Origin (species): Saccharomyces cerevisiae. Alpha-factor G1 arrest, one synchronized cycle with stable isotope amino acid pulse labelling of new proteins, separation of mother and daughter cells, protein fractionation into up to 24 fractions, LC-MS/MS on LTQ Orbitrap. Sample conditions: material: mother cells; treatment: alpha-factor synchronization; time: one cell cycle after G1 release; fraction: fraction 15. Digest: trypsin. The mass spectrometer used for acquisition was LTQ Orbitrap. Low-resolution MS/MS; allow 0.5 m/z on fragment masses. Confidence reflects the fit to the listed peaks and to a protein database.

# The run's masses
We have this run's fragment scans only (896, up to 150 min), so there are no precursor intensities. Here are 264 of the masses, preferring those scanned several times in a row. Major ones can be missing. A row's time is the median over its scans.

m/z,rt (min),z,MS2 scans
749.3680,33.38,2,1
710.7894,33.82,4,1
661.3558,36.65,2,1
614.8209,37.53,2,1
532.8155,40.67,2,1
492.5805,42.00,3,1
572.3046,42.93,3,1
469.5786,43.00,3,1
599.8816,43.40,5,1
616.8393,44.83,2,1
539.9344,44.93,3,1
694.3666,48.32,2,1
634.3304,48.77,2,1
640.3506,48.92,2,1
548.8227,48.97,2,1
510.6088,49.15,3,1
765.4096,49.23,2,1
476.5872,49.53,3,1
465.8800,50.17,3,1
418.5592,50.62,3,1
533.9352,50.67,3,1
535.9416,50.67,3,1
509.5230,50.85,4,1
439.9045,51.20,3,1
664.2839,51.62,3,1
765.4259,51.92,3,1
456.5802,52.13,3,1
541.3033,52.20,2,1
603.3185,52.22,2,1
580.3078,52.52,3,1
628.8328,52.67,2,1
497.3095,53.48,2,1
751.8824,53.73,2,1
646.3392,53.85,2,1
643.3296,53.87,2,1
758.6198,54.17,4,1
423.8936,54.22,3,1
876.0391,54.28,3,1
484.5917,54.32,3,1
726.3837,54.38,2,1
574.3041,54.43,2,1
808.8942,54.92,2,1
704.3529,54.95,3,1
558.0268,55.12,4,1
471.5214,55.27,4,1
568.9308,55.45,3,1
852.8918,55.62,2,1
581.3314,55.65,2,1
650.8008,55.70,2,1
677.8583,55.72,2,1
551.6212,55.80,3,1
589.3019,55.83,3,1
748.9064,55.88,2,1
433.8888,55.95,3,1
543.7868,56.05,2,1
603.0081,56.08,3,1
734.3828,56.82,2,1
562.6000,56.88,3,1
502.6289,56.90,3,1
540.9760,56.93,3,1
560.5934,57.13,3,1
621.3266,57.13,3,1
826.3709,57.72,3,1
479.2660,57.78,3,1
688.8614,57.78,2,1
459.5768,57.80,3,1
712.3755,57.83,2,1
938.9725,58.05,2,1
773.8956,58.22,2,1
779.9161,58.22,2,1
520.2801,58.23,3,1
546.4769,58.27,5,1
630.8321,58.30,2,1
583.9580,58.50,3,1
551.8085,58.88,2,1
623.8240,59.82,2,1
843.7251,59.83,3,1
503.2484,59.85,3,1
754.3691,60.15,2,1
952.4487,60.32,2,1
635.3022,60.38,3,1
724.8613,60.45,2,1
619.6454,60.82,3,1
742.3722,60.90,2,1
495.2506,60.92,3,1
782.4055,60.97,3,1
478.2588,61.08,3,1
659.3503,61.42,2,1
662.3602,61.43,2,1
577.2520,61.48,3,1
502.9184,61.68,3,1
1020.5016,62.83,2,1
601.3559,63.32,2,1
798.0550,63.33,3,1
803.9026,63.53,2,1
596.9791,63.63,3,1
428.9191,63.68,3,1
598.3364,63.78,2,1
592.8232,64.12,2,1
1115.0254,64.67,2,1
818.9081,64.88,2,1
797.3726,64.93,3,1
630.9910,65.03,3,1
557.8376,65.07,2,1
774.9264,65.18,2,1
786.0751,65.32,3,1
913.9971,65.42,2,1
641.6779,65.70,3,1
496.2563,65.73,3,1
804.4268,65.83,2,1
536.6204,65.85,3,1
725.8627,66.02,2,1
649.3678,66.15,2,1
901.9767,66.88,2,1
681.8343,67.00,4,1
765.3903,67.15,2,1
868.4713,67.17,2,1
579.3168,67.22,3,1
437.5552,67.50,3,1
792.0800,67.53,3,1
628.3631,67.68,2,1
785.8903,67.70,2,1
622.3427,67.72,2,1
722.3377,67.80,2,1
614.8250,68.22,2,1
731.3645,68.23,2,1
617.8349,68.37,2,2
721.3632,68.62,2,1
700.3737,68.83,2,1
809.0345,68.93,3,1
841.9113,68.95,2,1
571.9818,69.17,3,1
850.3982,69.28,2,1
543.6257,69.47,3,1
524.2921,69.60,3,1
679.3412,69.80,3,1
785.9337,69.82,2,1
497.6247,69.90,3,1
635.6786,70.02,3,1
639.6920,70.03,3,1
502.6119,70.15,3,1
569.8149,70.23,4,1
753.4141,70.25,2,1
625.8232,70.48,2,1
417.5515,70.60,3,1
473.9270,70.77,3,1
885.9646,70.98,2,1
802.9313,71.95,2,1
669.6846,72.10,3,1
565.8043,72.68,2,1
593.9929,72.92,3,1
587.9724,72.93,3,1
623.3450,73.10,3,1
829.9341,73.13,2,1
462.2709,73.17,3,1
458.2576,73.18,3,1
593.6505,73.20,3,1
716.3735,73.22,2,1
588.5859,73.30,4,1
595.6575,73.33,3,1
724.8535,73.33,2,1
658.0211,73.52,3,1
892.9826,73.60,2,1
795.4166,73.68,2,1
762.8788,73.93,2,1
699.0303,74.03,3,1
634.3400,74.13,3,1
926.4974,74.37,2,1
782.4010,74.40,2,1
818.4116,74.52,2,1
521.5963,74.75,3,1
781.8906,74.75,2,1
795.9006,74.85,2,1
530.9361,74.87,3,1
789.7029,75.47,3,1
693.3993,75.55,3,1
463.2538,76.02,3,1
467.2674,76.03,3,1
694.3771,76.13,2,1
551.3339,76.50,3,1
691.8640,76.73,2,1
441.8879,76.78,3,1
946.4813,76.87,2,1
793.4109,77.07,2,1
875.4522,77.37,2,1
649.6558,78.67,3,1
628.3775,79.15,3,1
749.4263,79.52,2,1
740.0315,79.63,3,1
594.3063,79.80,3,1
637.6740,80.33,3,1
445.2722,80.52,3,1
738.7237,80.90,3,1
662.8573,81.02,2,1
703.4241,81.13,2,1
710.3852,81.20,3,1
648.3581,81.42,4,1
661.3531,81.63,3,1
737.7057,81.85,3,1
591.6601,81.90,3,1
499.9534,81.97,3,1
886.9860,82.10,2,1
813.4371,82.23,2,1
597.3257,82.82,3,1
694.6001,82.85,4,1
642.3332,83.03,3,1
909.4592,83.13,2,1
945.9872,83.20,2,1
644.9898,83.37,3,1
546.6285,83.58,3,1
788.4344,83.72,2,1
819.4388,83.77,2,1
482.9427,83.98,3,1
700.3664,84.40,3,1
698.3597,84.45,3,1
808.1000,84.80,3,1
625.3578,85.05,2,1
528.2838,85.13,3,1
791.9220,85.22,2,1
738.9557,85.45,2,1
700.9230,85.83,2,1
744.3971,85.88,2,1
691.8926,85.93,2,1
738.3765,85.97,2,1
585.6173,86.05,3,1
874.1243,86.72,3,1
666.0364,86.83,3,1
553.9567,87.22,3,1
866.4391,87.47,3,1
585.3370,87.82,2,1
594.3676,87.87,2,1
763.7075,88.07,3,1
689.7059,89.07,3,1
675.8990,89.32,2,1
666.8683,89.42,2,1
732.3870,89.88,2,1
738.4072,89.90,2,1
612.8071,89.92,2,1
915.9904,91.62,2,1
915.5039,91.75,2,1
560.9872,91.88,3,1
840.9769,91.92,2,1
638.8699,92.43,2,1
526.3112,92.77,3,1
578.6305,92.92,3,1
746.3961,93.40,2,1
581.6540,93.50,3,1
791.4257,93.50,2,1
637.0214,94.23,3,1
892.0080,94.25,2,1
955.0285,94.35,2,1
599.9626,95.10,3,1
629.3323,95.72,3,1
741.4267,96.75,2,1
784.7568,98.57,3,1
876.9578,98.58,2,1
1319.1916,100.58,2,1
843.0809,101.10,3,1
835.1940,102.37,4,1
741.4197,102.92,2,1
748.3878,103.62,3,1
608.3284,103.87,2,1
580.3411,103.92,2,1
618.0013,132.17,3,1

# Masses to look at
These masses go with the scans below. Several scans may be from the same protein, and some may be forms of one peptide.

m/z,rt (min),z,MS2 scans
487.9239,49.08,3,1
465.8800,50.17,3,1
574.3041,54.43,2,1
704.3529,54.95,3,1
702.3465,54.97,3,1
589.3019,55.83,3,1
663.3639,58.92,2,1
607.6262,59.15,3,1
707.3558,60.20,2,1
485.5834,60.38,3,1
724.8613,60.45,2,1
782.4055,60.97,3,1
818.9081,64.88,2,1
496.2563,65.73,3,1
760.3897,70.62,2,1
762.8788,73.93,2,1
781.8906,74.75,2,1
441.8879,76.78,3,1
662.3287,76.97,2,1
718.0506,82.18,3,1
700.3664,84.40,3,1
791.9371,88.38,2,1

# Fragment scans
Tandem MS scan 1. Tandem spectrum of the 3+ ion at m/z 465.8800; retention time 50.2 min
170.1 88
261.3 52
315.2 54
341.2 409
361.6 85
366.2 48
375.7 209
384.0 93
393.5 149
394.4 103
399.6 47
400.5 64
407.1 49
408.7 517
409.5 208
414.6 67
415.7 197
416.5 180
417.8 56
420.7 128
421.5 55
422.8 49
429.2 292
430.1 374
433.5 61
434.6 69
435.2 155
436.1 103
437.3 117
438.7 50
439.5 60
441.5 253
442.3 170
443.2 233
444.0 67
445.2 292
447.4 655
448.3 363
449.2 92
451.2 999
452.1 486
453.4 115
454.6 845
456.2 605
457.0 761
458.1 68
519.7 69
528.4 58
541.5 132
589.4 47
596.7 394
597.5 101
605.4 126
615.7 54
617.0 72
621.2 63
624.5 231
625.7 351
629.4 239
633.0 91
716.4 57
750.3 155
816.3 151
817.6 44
First choice: WQHWEC[Carbamidomethyl]QPPK (likely)
Source protein: ISWI one complex protein 2 (IOC2, Q12072), if the peptide is right
Peaks accounted for: y4-H2O (451.2), y3 (341.2), b9++ (625.7), y5 (629.4), b3-NH3 (435.2), y8++ (541.5), y9++ (605.4), b5++ (384.0), b4-NH3 (621.2), b7++ (528.4)

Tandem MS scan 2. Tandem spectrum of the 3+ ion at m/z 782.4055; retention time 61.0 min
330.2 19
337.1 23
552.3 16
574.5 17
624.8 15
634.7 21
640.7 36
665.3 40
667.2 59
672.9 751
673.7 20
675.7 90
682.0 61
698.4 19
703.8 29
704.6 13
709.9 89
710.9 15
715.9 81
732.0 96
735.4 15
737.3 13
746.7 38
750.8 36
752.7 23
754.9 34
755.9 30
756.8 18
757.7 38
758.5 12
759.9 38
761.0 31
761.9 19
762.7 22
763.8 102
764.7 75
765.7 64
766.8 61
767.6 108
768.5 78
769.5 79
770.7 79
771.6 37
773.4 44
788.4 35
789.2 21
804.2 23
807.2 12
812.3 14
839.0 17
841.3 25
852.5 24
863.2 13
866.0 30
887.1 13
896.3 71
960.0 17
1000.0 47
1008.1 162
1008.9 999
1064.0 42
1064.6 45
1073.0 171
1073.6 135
First choice: SIEPQSQIITTSSNHSNALSPK[Label:13C(6)] (near certain)
Source protein: Mediator of replication checkpoint protein 1 (MRC1, P25588)
Peaks accounted for: y19++ (1008.9), y19+++ (672.9), y20++ (1073.0), y14++ (732.0), y13++ (675.7), y20-H2O+++ (709.9), y20+++ (715.9), y15++ (788.4), y16++ (852.5), y3 (337.1)

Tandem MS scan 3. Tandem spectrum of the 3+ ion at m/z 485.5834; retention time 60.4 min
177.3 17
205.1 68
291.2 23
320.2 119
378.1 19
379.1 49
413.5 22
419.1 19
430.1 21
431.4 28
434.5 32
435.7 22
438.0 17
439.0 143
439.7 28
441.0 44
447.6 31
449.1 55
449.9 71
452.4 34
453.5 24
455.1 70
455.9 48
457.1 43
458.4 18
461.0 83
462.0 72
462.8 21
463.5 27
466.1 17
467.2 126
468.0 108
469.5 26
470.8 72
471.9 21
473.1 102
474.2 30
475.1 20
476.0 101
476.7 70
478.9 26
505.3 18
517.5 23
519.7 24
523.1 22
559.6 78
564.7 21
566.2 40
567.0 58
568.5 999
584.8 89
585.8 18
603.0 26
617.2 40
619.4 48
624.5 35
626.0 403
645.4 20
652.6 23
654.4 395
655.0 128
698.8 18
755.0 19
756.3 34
First choice: FGDPYLHNTIGSK[Label:13C(6)] (near certain)
Source protein: Golgi to ER traffic protein 4 (GET4, Q12125)
Peaks accounted for: y10++ (568.5), y11++ (626.0), y12++ (654.4), b3 (320.2), b8++ (473.1), b2 (205.1)

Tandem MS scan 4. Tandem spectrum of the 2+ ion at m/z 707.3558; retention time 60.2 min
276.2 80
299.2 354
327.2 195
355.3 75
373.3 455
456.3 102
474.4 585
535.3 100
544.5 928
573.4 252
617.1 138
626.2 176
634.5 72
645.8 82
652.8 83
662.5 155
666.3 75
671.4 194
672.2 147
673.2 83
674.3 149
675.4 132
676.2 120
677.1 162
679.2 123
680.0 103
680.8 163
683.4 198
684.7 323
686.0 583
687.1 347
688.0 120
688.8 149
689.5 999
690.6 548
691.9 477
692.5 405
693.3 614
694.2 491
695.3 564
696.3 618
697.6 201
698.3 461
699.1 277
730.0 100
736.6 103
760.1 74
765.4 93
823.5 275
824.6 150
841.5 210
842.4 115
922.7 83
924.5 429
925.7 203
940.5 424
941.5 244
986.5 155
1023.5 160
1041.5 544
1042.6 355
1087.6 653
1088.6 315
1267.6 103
First choice: YYYTLHVTPEK (near certain)
Source protein: S-adenosylmethionine decarboxylase proenzyme (SPE2, P21182)
Peaks accounted for: y9++ (544.5), y9 (1087.6), y4 (474.4), b8 (1041.5), precursor-H2O++ (698.3), y3 (373.3), y8 (924.5), b7 (940.5), b8 iso1 (1042.6), a2 (299.2), y9 iso1 (1088.6), y7 (823.5), y5 (573.4), b7 iso1 (941.5), b6 (841.5), y8 iso1 (925.7), b2 (327.2), y10++ (626.2), b8-H2O (1023.5), y7 iso1 (824.6), b6 iso1 (842.4), b10 (1267.6), y4-H2O (456.3), y2 (276.2), y3-H2O (355.3), b10++ (634.5)

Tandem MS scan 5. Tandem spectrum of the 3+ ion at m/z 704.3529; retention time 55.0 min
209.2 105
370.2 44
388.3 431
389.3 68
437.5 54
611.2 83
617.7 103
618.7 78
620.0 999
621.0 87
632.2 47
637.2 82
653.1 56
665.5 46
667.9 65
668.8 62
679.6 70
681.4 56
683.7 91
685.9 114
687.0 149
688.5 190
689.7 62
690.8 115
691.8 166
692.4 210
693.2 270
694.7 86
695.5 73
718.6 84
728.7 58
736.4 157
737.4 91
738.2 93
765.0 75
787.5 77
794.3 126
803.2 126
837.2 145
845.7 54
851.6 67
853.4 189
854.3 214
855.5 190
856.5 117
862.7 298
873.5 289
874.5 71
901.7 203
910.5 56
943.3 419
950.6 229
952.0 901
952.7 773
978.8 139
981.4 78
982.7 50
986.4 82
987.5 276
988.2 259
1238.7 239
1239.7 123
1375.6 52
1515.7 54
First choice: HATEVVVHPC[Carbamidomethyl]ATNGMLPGSK[Label:13C(6)] (near certain)
Source protein: Alpha-ketoglutarate dehydrogenase subunit 4, mitochondrial (YMR31, P19955)
Peaks accounted for: y12++ (620.0), y18++ (952.0), b8 (873.5), y19++ (987.5), y12 (1238.7), y17++ (901.7), b8-H2O (855.5), y13++ (688.5), b7 (736.4), y16++ (837.2), y19-H2O++ (978.8), b15-H2O++ or b15-NH3++ (794.3), b15++ (803.2), y12 iso1 (1239.7), b8-H2O iso1 (856.5), b2 (209.2), y14++ (738.2), b6 (637.2), y10 (981.4), y15++ (787.5), b8 iso1 (874.5), y13-H2O++ (679.6), y9 (910.5), b8++ (437.5), y13 (1375.6)

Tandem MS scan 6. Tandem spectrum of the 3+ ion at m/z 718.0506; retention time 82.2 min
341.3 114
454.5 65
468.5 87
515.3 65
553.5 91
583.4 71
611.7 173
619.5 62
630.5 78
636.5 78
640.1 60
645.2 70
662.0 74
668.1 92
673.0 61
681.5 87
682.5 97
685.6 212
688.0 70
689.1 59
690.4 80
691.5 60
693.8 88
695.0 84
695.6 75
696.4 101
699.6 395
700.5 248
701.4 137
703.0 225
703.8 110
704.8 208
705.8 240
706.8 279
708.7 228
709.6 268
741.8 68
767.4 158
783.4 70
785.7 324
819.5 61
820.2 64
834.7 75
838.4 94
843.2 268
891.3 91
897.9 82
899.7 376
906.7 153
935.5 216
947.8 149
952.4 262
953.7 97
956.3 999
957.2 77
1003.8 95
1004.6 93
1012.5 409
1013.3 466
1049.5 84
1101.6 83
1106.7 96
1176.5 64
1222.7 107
First choice: KIILDSLFGNVNAHDSSPPK (near certain)
Source protein: Protein JSN1 (JSN1, P47135)
Peaks accounted for: y18++ (956.3), y19++ (1012.5), y17++ (899.7), y15++ (785.7), y16++ (843.2), y9 (952.4), y9-NH3 (935.5), y13++ (685.6), y12++ (611.7), y7 (767.4), b17++ (906.7), y3 (341.3), y12 (1222.7), b19++ or y19-H2O++ (1003.8), y8 (838.4), b13++ (693.8), b4 (468.5), b10 (1101.6), y6 (630.5), b7 (783.4), y14++ (741.8), y5 (515.3), b15++ (819.5)

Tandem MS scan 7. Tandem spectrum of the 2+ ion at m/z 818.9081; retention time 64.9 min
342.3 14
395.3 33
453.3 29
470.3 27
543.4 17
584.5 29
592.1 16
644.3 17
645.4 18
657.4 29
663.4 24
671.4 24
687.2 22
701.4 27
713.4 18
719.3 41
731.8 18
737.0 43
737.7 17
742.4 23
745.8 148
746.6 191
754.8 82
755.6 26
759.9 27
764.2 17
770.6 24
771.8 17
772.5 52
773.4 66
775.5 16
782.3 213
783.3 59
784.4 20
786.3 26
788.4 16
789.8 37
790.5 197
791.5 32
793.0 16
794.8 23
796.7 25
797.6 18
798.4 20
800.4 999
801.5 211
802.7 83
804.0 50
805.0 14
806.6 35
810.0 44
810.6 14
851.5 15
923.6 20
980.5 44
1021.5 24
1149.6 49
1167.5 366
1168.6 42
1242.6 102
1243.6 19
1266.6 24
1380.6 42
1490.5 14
First choice: KQNVPFHEFDTFK (near certain)
Source protein: Polyol phosphate phosphatase PYP1 (PYP1, P53981)
Peaks accounted for: y9 (1167.5), b12++ or y12-H2O++ (745.8), b10 (1242.6), y12++ (754.8), y9-H2O (1149.6), b8 (980.5), precursor-H2O++ (810.0), y9 iso1 (1168.6), y11 (1380.6), y3 (395.3), y9++ (584.5), y5 (657.4), b4-NH3 (453.3), b4 (470.3), y6 (786.3), y10 (1266.6), b10 iso1 (1243.6), b7 (851.5)

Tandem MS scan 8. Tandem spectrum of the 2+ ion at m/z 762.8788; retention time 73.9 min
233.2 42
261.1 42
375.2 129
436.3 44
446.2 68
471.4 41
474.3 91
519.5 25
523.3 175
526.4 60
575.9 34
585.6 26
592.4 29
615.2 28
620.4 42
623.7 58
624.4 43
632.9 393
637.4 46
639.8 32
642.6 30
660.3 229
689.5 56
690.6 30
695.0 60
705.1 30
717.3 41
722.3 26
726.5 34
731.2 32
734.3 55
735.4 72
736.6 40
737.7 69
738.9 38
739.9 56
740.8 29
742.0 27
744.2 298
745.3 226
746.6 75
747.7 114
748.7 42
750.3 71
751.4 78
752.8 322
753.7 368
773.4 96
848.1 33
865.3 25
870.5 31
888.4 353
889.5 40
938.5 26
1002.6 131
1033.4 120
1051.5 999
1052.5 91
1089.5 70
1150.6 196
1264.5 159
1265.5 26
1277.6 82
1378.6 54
First choice: FLNVYDIHSGMTK (near certain)
Source protein: U3 small nucleolar RNA-associated protein 5 (UTP5, Q04177)
Peaks accounted for: y9 (1051.5), y11++ (632.9), precursor-H2O++ (753.7), y8 (888.4), y6 (660.3), y10 (1150.6), y5 (523.3), y11 (1264.5), b8 (1002.6), b3 (375.2), y9-H2O (1033.4), y7 (773.4), y9 iso1 (1052.5), b4 (474.3), b11 (1277.6), b6-NH3 (735.4), b9 (1089.5), a4 (446.2), y9++ (526.4), y12++ (689.5), b6-H2O (734.3), b12 (1378.6), b5 (637.4), y4 (436.3), b2 (261.1), b5-NH3 (620.4), a2 (233.2), b6-NH3 iso1 (736.6), y8 iso1 (889.5), y10++ (575.9), y8-H2O (870.5), y11 iso1 (1265.5)

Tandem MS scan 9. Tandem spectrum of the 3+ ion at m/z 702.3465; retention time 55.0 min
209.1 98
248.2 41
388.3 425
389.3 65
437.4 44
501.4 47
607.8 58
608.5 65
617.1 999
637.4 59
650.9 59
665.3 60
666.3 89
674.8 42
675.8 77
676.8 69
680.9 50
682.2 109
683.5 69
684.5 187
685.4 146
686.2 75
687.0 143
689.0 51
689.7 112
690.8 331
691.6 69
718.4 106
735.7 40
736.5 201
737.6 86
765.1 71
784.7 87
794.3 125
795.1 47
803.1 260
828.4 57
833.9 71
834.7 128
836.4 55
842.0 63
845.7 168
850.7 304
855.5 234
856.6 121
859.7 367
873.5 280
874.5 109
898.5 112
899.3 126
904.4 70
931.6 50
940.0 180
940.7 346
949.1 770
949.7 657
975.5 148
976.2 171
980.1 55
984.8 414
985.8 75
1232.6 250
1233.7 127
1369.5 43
Compared with scan 5, the neutral mass is about 6.02 Da lighter. Shared peaks include that scan's b2, b6, b7, b8, b8++ and b15++. Moved by the same mass, divided by the ion's charge: that scan's y9 to 904.4, y10 to 975.5, y12 to 1232.6, y12++ to 617.1, y15++ to 784.7.
First choice: HATEVVVHPC[Carbamidomethyl]ATNGMLPGSK (near certain)
Source protein: Alpha-ketoglutarate dehydrogenase subunit 4, mitochondrial (YMR31, P19955)
Peaks accounted for: y12++ (617.1), y18++ (949.1), y4 (388.3), y19++ (984.8), b16++ (859.7), b16-H2O++ (850.7), b8 (873.5), b15++ (803.1), y12 (1232.6), b8-H2O (855.5), b7 (736.5), y18-H2O++ (940.0), y10 (975.5), y12 iso1 (1233.7), b15-H2O++ or b15-NH3++ (794.3), b8-H2O iso1 (856.6), y17++ (898.5), b8 iso1 (874.5), b7-H2O (718.4), b2 (209.1), y15++ (784.7), y16++ (833.9), y9 (904.4), y4 iso1 (389.3), b6 (637.4), b19++ (980.1), y5 (501.4), b8++ (437.4)

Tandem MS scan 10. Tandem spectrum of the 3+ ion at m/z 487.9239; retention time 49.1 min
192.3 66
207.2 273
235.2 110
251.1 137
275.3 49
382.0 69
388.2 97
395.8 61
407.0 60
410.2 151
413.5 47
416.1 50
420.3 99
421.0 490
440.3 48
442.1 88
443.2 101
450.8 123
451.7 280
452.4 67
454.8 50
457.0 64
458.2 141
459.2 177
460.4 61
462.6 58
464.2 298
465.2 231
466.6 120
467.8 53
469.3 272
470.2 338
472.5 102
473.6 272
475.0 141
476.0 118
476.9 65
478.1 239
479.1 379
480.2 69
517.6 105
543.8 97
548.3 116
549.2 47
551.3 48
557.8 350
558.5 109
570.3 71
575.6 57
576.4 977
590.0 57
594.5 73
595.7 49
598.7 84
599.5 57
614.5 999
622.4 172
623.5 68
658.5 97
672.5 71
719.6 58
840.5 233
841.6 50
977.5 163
First choice: SFIHHPANEYLK[Label:13C(6)] (near certain)
Source protein: Transcriptional activator HAA1 (HAA1, Q12753)
Peaks accounted for: y10++ (614.5), y7++ (421.0), y9++ (557.8), a2 (207.2), y7 (840.5), y11+++ (459.2), b5 (622.4), y8 (977.5), y10+++ (410.2), b2 (235.2), y4 (558.5), b9++ (517.6), b10++ (598.7), y5 (672.5), b5 iso1 (623.5), b7++ (395.8), y7 iso1 (841.6)

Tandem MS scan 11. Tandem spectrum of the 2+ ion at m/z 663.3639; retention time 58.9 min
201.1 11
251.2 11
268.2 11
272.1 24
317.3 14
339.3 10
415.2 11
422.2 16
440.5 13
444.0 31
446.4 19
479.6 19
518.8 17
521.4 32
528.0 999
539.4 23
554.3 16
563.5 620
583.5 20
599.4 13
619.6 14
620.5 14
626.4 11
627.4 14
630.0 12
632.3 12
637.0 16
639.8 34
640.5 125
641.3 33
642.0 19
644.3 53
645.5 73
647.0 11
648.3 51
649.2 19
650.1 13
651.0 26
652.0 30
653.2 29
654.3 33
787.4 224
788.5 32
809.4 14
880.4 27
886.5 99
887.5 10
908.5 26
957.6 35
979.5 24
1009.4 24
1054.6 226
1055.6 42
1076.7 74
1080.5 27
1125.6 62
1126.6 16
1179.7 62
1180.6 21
First choice: SIAPAVFGHEAVK (near certain)
Source protein: DNA replication licensing factor MCM6 (MCM6, P53091)
Peaks accounted for: y10++ (528.0), y11++ (563.5), y10 (1054.6), y7 (787.4), y6 (640.5), y8 (886.5), y11 (1125.6), b12 (1179.7), y10 iso1 (1055.6), y9 (957.6), y6 iso1 (641.3), b6-H2O (521.4), y7 iso1 (788.5), y8++ (444.0), b9 (880.4), b11 (1080.5), b10 (1009.4), b3 (272.1), b6 (539.4), b12 iso1 (1180.6), y5 (583.5), y11 iso1 (1126.6), y3 (317.3), y8 iso1 (887.5)

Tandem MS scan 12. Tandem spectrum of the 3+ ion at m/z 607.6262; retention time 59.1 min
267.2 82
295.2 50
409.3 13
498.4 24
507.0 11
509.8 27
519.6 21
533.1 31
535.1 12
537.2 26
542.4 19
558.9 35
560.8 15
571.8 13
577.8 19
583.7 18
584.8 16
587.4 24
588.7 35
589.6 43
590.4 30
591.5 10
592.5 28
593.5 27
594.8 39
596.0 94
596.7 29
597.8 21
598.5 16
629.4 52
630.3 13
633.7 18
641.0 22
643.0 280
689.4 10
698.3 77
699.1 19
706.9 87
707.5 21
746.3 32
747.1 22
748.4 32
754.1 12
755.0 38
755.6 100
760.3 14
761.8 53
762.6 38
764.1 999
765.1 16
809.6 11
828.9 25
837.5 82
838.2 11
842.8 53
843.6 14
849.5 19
First choice: FFNQGYNTTLSTHER[Label:13C(6)] (near certain)
Source protein: Serine/threonine-protein kinase KSP1 (KSP1, P38691)
Peaks accounted for: y13++ (764.1), y11++ (643.0), y12++ (706.9), a2 (267.2), y14++ (837.5), b2 (295.2), y6 (748.4), y9++ (533.1)

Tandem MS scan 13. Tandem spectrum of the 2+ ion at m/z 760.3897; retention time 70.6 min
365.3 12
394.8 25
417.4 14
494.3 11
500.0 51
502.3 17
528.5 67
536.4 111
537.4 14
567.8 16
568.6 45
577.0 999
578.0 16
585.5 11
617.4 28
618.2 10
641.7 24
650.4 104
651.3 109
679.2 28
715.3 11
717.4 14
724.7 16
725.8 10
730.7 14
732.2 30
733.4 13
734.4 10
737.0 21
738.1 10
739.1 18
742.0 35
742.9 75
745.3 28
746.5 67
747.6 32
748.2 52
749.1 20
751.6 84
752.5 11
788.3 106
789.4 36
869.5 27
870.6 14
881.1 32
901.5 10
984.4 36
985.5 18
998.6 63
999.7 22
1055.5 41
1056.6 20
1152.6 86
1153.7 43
First choice: YGFPGPIHDLQNR[Label:13C(6)] (near certain)
Source protein: Mitochondrial nuclease (NUC1, P08466)
Peaks accounted for: y10++ (577.0), y4 (536.4), y5 (651.3), y6 (788.3), y11++ (650.4), y10 (1152.6), precursor-H2O++ (751.6), y9++ (528.5), y8 (998.6), y10 iso1 (1153.7), y9 (1055.5), y6 iso1 (789.4), b9 (984.4), b7 (732.2), b8 (869.5), y6++ (394.8), y8 iso1 (999.7), y9 iso1 (1056.6), b9 iso1 (985.5), b8 iso1 (870.6), y4 iso1 (537.4)

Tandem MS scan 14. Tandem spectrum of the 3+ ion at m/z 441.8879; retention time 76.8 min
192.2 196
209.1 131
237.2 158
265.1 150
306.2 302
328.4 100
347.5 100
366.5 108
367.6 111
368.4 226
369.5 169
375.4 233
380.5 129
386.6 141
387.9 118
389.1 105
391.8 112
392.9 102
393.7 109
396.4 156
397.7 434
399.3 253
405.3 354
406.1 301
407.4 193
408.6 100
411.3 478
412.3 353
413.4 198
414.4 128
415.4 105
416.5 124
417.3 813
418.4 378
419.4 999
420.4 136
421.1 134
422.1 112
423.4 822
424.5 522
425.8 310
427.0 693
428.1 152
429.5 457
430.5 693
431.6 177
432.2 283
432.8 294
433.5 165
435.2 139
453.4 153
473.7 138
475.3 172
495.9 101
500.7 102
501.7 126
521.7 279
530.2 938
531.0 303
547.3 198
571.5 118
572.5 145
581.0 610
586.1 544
First choice: YTLHDFQIMR (near certain)
Source protein: cAMP-dependent protein kinase type 2 (TPK2, P06245)
Peaks accounted for: y3 (419.4), y8++ (530.2), y9++ (581.0), y6++ (405.3), y2 (306.2), y4 (547.3), a2 (237.2), b7++ (453.4), b2 (265.1), y7++ (473.7), y3 iso1 (420.4)

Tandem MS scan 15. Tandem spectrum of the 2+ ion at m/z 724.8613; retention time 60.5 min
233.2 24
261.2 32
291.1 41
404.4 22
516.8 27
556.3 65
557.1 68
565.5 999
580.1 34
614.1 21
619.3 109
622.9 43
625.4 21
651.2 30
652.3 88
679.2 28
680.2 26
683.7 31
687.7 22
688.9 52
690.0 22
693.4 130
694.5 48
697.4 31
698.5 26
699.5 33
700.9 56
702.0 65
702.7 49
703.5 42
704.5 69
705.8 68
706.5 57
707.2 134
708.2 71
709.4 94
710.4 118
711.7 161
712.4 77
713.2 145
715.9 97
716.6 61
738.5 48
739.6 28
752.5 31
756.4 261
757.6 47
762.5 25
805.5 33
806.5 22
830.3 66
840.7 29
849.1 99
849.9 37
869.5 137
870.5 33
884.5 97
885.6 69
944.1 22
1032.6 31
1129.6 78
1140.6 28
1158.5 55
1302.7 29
First choice: FGDPYLHNTIGSK (near certain)
Source protein: Golgi to ER traffic protein 4 (GET4, Q12125)
Peaks accounted for: y10++ (565.5), y7 (756.4), y8 (869.5), b6 (693.4), y6 (619.3), precursor-H2O++ (715.9), y10 (1129.6), b7 (830.3), b10 (1158.5), b6 iso1 (694.5), y7 iso1 (757.6), y11++ (622.9), y3 (291.1), y8 iso1 (870.5), y9 (1032.6), b12 (1302.7), b10-H2O (1140.6), y9++ (516.8), y4 (404.4)

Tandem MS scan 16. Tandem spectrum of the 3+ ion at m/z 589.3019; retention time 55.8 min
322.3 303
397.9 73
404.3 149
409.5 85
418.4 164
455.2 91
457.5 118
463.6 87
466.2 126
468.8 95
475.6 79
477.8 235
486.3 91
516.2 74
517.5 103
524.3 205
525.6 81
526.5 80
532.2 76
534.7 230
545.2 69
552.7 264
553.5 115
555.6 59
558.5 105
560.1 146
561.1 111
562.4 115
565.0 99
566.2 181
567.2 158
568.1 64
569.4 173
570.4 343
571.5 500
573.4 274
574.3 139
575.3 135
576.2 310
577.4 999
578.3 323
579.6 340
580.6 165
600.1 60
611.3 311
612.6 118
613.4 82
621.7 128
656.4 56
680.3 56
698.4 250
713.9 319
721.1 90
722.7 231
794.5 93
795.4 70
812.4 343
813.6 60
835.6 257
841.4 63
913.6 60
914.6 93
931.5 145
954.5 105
First choice: IQQHNTILNSSSDFR[Label:13C(6)] (toss-up)
Source protein: Pre-mRNA-splicing helicase BRR2 (BRR2, P32639), if the peptide is right
Peaks accounted for: y10++ (573.4), b7 (835.6), b7++ (418.4), y8 (931.5)

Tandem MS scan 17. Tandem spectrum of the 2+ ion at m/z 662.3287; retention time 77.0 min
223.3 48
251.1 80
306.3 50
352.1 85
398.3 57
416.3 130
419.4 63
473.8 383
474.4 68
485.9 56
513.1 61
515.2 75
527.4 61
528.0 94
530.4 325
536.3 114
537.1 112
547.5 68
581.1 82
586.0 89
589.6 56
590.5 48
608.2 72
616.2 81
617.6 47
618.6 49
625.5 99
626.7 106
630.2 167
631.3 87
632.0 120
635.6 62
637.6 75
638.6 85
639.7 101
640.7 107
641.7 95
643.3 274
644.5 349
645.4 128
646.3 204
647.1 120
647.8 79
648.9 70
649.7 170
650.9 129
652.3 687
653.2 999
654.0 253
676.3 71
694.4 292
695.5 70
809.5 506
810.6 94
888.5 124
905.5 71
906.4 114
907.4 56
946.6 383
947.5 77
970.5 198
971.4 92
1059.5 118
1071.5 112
The same neutral mass as scan 14, at another charge and at about the same time. Recurring here: scan 14's y2, y3, y4, y7++, y8++ and y9++.
First choice: YTLHDFQIMR (near certain)
Source protein: cAMP-dependent protein kinase type 2 (TPK2, P06245)
Peaks accounted for: precursor-H2O++ (653.2), y6 (809.5), y7++ (473.8), y7 (946.6), y8++ (530.4), y5 (694.4), b5 (630.2), b7-NH3 (888.5), y8 (1059.5), y6 iso1 (810.6), b5 iso1 (631.3), y9++ (581.1), y7 iso1 (947.5), b4 (515.2), b7 (905.5), y5 iso1 (695.5), y4 (547.5), y3 (419.4), y2 (306.3)

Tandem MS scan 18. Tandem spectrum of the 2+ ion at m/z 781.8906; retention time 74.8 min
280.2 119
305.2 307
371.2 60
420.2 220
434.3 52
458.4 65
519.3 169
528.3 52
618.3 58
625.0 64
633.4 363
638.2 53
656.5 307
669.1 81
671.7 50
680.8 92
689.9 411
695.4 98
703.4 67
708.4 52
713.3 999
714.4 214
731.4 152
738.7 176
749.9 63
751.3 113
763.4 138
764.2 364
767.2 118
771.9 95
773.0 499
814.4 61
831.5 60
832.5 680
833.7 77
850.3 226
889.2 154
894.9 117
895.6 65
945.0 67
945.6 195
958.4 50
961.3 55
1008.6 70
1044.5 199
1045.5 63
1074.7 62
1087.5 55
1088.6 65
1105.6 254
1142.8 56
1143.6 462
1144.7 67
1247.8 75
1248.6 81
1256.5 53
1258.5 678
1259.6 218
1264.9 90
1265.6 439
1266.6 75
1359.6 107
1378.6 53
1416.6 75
First choice: unknown

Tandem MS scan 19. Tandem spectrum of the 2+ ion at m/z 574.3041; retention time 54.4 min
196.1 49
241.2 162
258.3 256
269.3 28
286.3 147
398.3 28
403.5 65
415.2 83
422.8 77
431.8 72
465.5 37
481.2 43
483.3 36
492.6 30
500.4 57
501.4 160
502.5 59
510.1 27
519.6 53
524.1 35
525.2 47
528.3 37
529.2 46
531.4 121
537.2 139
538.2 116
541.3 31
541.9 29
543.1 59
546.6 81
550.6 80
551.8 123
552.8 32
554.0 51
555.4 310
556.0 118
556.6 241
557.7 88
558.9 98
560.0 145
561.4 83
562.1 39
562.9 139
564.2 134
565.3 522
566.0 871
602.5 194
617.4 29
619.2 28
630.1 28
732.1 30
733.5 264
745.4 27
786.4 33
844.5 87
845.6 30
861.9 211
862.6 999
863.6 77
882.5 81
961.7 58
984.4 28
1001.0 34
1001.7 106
First choice: WVEMAQHLK[Label:13C(6)] (near certain)
Source protein: Leucine aminopeptidase 2 (LAP2, Q10740)
Peaks accounted for: y7 (862.6), precursor-H2O++ (565.3), y6 (733.5), a2 (258.3), y5 (602.5), b2 (286.3), y4 (531.4), y7-H2O (844.5), b3 (415.2), b7 (882.5), y7 iso1 (863.6), y7++ (431.8), y8 (961.7), b4-H2O (528.3), y7-H2O iso1 (845.6), b5 (617.4), b6 (745.4)

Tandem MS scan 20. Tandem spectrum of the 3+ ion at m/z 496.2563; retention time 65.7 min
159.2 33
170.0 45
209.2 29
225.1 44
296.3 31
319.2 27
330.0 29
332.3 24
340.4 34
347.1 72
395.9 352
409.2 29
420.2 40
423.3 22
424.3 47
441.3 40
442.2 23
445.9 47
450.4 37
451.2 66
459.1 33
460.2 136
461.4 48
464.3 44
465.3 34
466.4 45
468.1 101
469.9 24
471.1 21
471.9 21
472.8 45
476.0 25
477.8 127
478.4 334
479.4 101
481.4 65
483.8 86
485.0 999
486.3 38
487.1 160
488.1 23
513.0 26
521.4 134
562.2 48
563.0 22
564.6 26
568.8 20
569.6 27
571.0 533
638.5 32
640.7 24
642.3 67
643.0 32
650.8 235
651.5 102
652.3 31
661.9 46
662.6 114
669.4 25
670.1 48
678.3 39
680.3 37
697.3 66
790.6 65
First choice: WC[Carbamidomethyl]VNHPEILGQK[Label:13C(6)] (near certain)
Source protein: Putative RNA-binding protein involved in heterochromatin assembly (NRP1, P32770)
Peaks accounted for: y10++ (571.0), y7++ (395.9), y11++ (650.8), y9++ (521.4), b2 (347.1), y4 (451.2), b5 (697.3)

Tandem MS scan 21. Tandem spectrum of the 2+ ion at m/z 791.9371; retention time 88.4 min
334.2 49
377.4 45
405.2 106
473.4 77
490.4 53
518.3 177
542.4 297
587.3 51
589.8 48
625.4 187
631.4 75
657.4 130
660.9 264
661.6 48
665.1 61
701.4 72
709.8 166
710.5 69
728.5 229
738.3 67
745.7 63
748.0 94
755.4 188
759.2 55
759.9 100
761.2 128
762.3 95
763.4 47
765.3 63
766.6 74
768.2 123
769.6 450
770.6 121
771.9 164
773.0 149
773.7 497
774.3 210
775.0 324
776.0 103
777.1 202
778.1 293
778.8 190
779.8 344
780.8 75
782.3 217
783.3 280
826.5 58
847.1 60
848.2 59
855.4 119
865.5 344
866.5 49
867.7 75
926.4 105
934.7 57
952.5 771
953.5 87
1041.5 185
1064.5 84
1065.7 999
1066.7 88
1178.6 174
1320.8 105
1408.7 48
First choice: YVAAIISHADTLFR[Label:13C(6)] (near certain)
Source protein: Serine/threonine-protein phosphatase T (PPT1, P53043)
Peaks accounted for: y9 (1065.7), y8 (952.5), y7 (865.5), y4 (542.4), y12++ (660.9), y6 (728.5), y11++ (625.4), b10 (1041.5), b5 (518.3), y10 (1178.6), y5 (657.4), b8 (855.4), b4 (405.2), b9 (926.4), y12 (1320.8), y9 iso1 (1066.7), y8 iso1 (953.5), b6 (631.4), a5 (490.4), b3 (334.2), y7 iso1 (866.5), y10++ (589.8), a4 (377.4)

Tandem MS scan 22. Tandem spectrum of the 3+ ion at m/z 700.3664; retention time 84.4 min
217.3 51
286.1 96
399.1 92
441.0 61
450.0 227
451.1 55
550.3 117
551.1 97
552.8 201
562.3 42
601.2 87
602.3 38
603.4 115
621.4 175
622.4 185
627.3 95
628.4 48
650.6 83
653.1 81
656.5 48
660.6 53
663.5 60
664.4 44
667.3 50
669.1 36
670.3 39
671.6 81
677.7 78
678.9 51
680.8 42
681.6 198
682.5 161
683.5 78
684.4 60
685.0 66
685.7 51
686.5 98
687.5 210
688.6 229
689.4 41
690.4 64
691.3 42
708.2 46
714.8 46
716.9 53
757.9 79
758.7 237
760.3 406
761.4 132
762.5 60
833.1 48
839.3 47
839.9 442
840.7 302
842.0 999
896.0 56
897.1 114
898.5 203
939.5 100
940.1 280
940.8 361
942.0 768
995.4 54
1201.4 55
First choice: SESIYSQVTSLHPAYIAAR[Label:13C(6)] (near certain)
Source protein: RNA polymerase-associated protein CTR9 (CTR9, P89105)
Peaks accounted for: y15++ (842.0), y17++ (942.0), y14++ (760.3), y16++ (898.5), y10++ (552.8), y11++ (603.4), b3-H2O (286.1), b4-H2O (399.1), y12++ (653.1), y18+++ (671.6), b9 (995.4), y13++ (716.9), b2 (217.3), b6 (667.3), b5-H2O (562.3), y6 (670.3)

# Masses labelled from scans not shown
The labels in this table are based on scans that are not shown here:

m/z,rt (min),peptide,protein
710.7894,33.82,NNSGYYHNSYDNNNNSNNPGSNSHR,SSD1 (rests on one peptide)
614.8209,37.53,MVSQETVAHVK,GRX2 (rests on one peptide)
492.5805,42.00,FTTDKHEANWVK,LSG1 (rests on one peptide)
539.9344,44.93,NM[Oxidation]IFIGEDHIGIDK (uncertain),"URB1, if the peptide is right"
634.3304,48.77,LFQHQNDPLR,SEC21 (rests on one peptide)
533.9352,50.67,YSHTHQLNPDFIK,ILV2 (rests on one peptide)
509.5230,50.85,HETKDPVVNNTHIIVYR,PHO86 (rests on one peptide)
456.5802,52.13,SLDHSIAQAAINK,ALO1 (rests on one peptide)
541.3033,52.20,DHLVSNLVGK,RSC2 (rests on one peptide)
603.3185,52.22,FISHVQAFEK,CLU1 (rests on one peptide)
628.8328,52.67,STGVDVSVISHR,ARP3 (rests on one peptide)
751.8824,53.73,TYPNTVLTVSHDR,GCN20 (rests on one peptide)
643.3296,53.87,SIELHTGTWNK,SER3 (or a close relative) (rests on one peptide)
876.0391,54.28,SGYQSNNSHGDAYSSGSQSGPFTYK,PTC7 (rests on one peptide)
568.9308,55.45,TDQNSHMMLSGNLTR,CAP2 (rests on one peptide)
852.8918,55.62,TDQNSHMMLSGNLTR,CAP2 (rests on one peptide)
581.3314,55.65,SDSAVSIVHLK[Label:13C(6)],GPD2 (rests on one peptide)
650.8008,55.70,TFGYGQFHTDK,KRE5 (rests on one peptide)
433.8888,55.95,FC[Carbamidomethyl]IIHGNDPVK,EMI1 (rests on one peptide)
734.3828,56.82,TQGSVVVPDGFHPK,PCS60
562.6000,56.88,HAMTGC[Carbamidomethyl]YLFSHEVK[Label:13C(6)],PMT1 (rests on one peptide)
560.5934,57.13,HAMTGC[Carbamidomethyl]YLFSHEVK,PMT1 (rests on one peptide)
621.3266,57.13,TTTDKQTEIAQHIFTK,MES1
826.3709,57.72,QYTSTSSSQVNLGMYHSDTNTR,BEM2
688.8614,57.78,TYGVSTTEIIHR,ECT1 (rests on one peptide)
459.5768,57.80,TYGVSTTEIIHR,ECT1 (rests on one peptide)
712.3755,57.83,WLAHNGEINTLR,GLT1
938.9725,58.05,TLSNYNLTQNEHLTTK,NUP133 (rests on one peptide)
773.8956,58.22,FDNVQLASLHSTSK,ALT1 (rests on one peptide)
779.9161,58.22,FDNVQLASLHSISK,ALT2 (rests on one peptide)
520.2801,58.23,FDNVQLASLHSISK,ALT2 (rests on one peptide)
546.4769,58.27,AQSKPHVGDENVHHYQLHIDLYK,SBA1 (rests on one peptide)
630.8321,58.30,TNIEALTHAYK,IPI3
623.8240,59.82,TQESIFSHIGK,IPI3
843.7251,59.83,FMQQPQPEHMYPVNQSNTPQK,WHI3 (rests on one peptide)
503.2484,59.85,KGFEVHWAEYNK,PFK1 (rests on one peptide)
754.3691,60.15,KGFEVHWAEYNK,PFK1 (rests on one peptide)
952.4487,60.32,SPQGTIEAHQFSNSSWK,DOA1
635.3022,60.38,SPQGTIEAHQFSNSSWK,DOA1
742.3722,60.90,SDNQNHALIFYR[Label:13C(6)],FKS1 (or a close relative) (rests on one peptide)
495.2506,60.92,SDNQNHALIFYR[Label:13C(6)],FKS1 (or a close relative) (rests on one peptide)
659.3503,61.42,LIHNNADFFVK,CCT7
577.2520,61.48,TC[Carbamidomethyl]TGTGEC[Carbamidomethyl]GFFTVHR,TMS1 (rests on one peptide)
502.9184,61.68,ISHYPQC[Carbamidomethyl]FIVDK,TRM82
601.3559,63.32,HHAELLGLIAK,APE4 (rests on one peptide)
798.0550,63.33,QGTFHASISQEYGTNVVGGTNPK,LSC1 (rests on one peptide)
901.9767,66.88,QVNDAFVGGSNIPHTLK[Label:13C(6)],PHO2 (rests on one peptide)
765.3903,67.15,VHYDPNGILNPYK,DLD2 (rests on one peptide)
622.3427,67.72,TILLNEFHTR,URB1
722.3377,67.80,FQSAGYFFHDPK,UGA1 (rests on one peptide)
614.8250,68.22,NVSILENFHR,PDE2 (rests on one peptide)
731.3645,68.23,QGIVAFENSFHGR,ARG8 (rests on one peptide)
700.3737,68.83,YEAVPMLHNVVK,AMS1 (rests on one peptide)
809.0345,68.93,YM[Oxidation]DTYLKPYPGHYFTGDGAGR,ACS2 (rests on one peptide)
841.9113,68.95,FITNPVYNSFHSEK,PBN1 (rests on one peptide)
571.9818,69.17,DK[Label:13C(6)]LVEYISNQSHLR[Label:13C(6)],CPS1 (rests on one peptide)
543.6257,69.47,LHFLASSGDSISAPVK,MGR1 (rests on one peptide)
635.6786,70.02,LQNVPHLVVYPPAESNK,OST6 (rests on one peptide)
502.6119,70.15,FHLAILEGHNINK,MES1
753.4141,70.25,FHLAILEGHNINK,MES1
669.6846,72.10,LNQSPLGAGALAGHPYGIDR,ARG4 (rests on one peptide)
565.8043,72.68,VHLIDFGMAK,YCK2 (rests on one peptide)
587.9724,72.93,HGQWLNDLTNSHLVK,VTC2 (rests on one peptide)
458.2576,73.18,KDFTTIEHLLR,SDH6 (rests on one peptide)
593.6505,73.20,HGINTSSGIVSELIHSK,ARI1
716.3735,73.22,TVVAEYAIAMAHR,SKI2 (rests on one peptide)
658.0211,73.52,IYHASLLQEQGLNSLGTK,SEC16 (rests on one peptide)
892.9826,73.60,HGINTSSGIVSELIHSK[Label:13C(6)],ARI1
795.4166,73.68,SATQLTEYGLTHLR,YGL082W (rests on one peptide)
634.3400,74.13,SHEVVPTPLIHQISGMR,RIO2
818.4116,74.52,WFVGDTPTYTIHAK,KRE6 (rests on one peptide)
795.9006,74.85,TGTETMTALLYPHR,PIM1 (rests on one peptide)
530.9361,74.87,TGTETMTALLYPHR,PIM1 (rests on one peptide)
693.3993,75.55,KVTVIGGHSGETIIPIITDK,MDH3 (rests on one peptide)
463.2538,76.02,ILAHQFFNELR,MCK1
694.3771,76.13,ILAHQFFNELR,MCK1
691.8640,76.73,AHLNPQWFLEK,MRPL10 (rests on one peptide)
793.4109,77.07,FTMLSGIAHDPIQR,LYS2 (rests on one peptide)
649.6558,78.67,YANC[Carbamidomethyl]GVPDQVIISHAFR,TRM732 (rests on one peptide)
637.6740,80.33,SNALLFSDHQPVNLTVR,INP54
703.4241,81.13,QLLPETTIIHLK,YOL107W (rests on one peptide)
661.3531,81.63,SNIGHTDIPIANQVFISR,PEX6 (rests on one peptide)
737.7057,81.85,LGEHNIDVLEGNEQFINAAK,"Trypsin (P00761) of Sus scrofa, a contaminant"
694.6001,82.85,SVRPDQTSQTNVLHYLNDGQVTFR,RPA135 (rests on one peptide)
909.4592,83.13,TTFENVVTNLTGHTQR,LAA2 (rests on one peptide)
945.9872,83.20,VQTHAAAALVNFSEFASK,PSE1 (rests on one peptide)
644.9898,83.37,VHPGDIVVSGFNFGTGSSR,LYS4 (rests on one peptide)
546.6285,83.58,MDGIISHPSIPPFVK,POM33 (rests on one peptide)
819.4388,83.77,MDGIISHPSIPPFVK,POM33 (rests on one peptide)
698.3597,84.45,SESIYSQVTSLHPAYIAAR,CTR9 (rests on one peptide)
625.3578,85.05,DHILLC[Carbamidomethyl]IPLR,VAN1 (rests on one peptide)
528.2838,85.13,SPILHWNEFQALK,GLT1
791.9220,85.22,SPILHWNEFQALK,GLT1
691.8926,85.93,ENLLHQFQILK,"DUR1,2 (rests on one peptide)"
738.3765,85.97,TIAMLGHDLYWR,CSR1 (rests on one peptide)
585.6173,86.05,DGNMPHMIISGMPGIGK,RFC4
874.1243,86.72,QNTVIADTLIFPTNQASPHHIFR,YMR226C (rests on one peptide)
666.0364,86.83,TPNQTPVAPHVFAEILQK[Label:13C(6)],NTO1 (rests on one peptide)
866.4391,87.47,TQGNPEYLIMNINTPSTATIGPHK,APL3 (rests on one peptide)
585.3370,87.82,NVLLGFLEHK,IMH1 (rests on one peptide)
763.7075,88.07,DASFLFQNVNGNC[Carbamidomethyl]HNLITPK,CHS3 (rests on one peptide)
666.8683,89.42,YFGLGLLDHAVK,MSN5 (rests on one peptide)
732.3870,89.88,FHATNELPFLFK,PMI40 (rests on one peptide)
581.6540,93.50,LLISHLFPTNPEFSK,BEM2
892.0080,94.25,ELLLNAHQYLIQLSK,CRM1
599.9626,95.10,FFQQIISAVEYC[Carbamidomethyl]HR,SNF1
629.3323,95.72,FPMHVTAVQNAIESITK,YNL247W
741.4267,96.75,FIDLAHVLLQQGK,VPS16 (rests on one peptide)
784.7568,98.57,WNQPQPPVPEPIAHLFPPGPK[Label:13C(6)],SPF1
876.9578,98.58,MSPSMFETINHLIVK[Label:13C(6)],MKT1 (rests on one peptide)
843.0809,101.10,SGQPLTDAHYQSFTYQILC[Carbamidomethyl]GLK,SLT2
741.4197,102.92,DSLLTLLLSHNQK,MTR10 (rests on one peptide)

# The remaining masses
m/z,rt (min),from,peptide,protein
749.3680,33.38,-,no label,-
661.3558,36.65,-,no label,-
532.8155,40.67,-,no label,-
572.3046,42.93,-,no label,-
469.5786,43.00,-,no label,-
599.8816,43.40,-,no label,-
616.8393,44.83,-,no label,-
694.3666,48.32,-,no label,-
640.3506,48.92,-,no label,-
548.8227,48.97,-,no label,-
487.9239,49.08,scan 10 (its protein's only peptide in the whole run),SFIHHPANEYLK[Label:13C(6)],HAA1 (rests on one peptide)
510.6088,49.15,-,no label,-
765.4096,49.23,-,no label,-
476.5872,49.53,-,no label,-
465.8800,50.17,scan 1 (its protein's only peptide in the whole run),WQHWEC[Carbamidomethyl]QPPK (uncertain),"IOC2, if the peptide is right (rests on one peptide)"
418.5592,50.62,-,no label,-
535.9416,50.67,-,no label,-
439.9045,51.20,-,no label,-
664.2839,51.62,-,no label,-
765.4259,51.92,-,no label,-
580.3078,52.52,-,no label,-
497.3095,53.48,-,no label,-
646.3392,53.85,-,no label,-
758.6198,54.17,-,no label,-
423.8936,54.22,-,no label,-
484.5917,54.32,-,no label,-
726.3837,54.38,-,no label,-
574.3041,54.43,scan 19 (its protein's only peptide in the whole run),WVEMAQHLK[Label:13C(6)],LAP2 (rests on one peptide)
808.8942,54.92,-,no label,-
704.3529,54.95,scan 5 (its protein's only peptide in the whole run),HATEVVVHPC[Carbamidomethyl]ATNGMLPGSK[Label:13C(6)],YMR31 (rests on one peptide)
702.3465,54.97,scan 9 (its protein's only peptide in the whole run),HATEVVVHPC[Carbamidomethyl]ATNGMLPGSK,YMR31 (rests on one peptide)
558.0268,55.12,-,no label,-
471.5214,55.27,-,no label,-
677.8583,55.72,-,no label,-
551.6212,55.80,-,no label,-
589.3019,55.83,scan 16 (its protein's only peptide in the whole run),IQQHNTILNSSSDFR[Label:13C(6)] (uncertain),"BRR2, if the peptide is right (rests on one peptide)"
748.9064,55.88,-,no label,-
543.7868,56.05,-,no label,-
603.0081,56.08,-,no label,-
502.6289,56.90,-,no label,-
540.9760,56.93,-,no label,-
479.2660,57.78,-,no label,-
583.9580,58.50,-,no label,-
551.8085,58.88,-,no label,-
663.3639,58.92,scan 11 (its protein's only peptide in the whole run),SIAPAVFGHEAVK,MCM6 (rests on one peptide)
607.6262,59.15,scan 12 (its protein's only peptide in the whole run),FFNQGYNTTLSTHER[Label:13C(6)],KSP1 (rests on one peptide)
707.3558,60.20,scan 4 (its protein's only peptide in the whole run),YYYTLHVTPEK,SPE2 (rests on one peptide)
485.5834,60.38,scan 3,FGDPYLHNTIGSK[Label:13C(6)],GET4
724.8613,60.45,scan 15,FGDPYLHNTIGSK,GET4
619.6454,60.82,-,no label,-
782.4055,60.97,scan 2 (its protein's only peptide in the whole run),SIEPQSQIITTSSNHSNALSPK[Label:13C(6)],MRC1 (rests on one peptide)
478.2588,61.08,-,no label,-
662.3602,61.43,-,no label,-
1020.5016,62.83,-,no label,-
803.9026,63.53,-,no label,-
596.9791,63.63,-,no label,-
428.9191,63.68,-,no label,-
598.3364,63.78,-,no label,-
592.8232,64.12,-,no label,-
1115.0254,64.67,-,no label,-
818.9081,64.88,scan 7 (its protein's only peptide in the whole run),KQNVPFHEFDTFK,PYP1 (rests on one peptide)
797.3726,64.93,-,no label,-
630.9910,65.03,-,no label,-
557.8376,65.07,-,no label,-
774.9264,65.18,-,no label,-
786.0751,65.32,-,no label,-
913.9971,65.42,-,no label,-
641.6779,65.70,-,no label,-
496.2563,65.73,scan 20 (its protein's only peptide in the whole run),WC[Carbamidomethyl]VNHPEILGQK[Label:13C(6)],NRP1 (rests on one peptide)
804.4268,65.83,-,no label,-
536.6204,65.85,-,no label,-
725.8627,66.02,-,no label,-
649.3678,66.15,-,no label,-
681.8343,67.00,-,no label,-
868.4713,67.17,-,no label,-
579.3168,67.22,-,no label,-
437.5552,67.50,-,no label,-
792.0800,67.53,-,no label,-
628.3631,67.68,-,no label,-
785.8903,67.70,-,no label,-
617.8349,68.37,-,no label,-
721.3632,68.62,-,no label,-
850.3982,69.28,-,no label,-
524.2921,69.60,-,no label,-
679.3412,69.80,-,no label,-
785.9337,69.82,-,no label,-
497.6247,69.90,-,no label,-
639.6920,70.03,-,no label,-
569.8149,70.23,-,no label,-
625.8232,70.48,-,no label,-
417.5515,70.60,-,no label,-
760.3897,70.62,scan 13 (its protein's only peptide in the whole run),YGFPGPIHDLQNR[Label:13C(6)],NUC1 (rests on one peptide)
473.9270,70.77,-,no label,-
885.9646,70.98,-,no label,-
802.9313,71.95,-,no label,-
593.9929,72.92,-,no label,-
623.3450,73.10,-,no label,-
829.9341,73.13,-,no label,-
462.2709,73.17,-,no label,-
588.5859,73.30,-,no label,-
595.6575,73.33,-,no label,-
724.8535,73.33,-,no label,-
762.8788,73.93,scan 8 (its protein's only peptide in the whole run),FLNVYDIHSGMTK,UTP5 (rests on one peptide)
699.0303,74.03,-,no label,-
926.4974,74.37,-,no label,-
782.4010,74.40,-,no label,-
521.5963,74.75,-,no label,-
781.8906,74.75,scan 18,no label,-
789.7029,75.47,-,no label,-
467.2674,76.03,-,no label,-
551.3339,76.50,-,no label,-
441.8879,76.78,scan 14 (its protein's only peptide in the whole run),YTLHDFQIMR,TPK2 (rests on one peptide)
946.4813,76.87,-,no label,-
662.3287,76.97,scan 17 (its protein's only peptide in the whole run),YTLHDFQIMR,TPK2 (rests on one peptide)
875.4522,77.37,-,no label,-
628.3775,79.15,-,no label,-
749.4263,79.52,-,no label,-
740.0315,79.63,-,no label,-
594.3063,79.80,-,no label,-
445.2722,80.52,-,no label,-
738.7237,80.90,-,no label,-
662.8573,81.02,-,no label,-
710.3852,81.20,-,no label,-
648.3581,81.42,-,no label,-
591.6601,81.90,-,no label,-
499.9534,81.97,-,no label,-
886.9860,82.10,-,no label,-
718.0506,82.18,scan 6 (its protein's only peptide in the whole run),KIILDSLFGNVNAHDSSPPK,JSN1 (rests on one peptide)
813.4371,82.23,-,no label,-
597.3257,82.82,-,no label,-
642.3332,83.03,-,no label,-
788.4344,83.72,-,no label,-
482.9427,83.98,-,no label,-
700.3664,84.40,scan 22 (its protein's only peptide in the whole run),SESIYSQVTSLHPAYIAAR[Label:13C(6)],CTR9 (rests on one peptide)
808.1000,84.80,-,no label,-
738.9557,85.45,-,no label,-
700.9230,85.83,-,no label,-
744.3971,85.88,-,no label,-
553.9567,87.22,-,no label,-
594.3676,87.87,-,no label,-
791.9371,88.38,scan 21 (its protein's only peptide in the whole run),YVAAIISHADTLFR[Label:13C(6)],PPT1 (rests on one peptide)
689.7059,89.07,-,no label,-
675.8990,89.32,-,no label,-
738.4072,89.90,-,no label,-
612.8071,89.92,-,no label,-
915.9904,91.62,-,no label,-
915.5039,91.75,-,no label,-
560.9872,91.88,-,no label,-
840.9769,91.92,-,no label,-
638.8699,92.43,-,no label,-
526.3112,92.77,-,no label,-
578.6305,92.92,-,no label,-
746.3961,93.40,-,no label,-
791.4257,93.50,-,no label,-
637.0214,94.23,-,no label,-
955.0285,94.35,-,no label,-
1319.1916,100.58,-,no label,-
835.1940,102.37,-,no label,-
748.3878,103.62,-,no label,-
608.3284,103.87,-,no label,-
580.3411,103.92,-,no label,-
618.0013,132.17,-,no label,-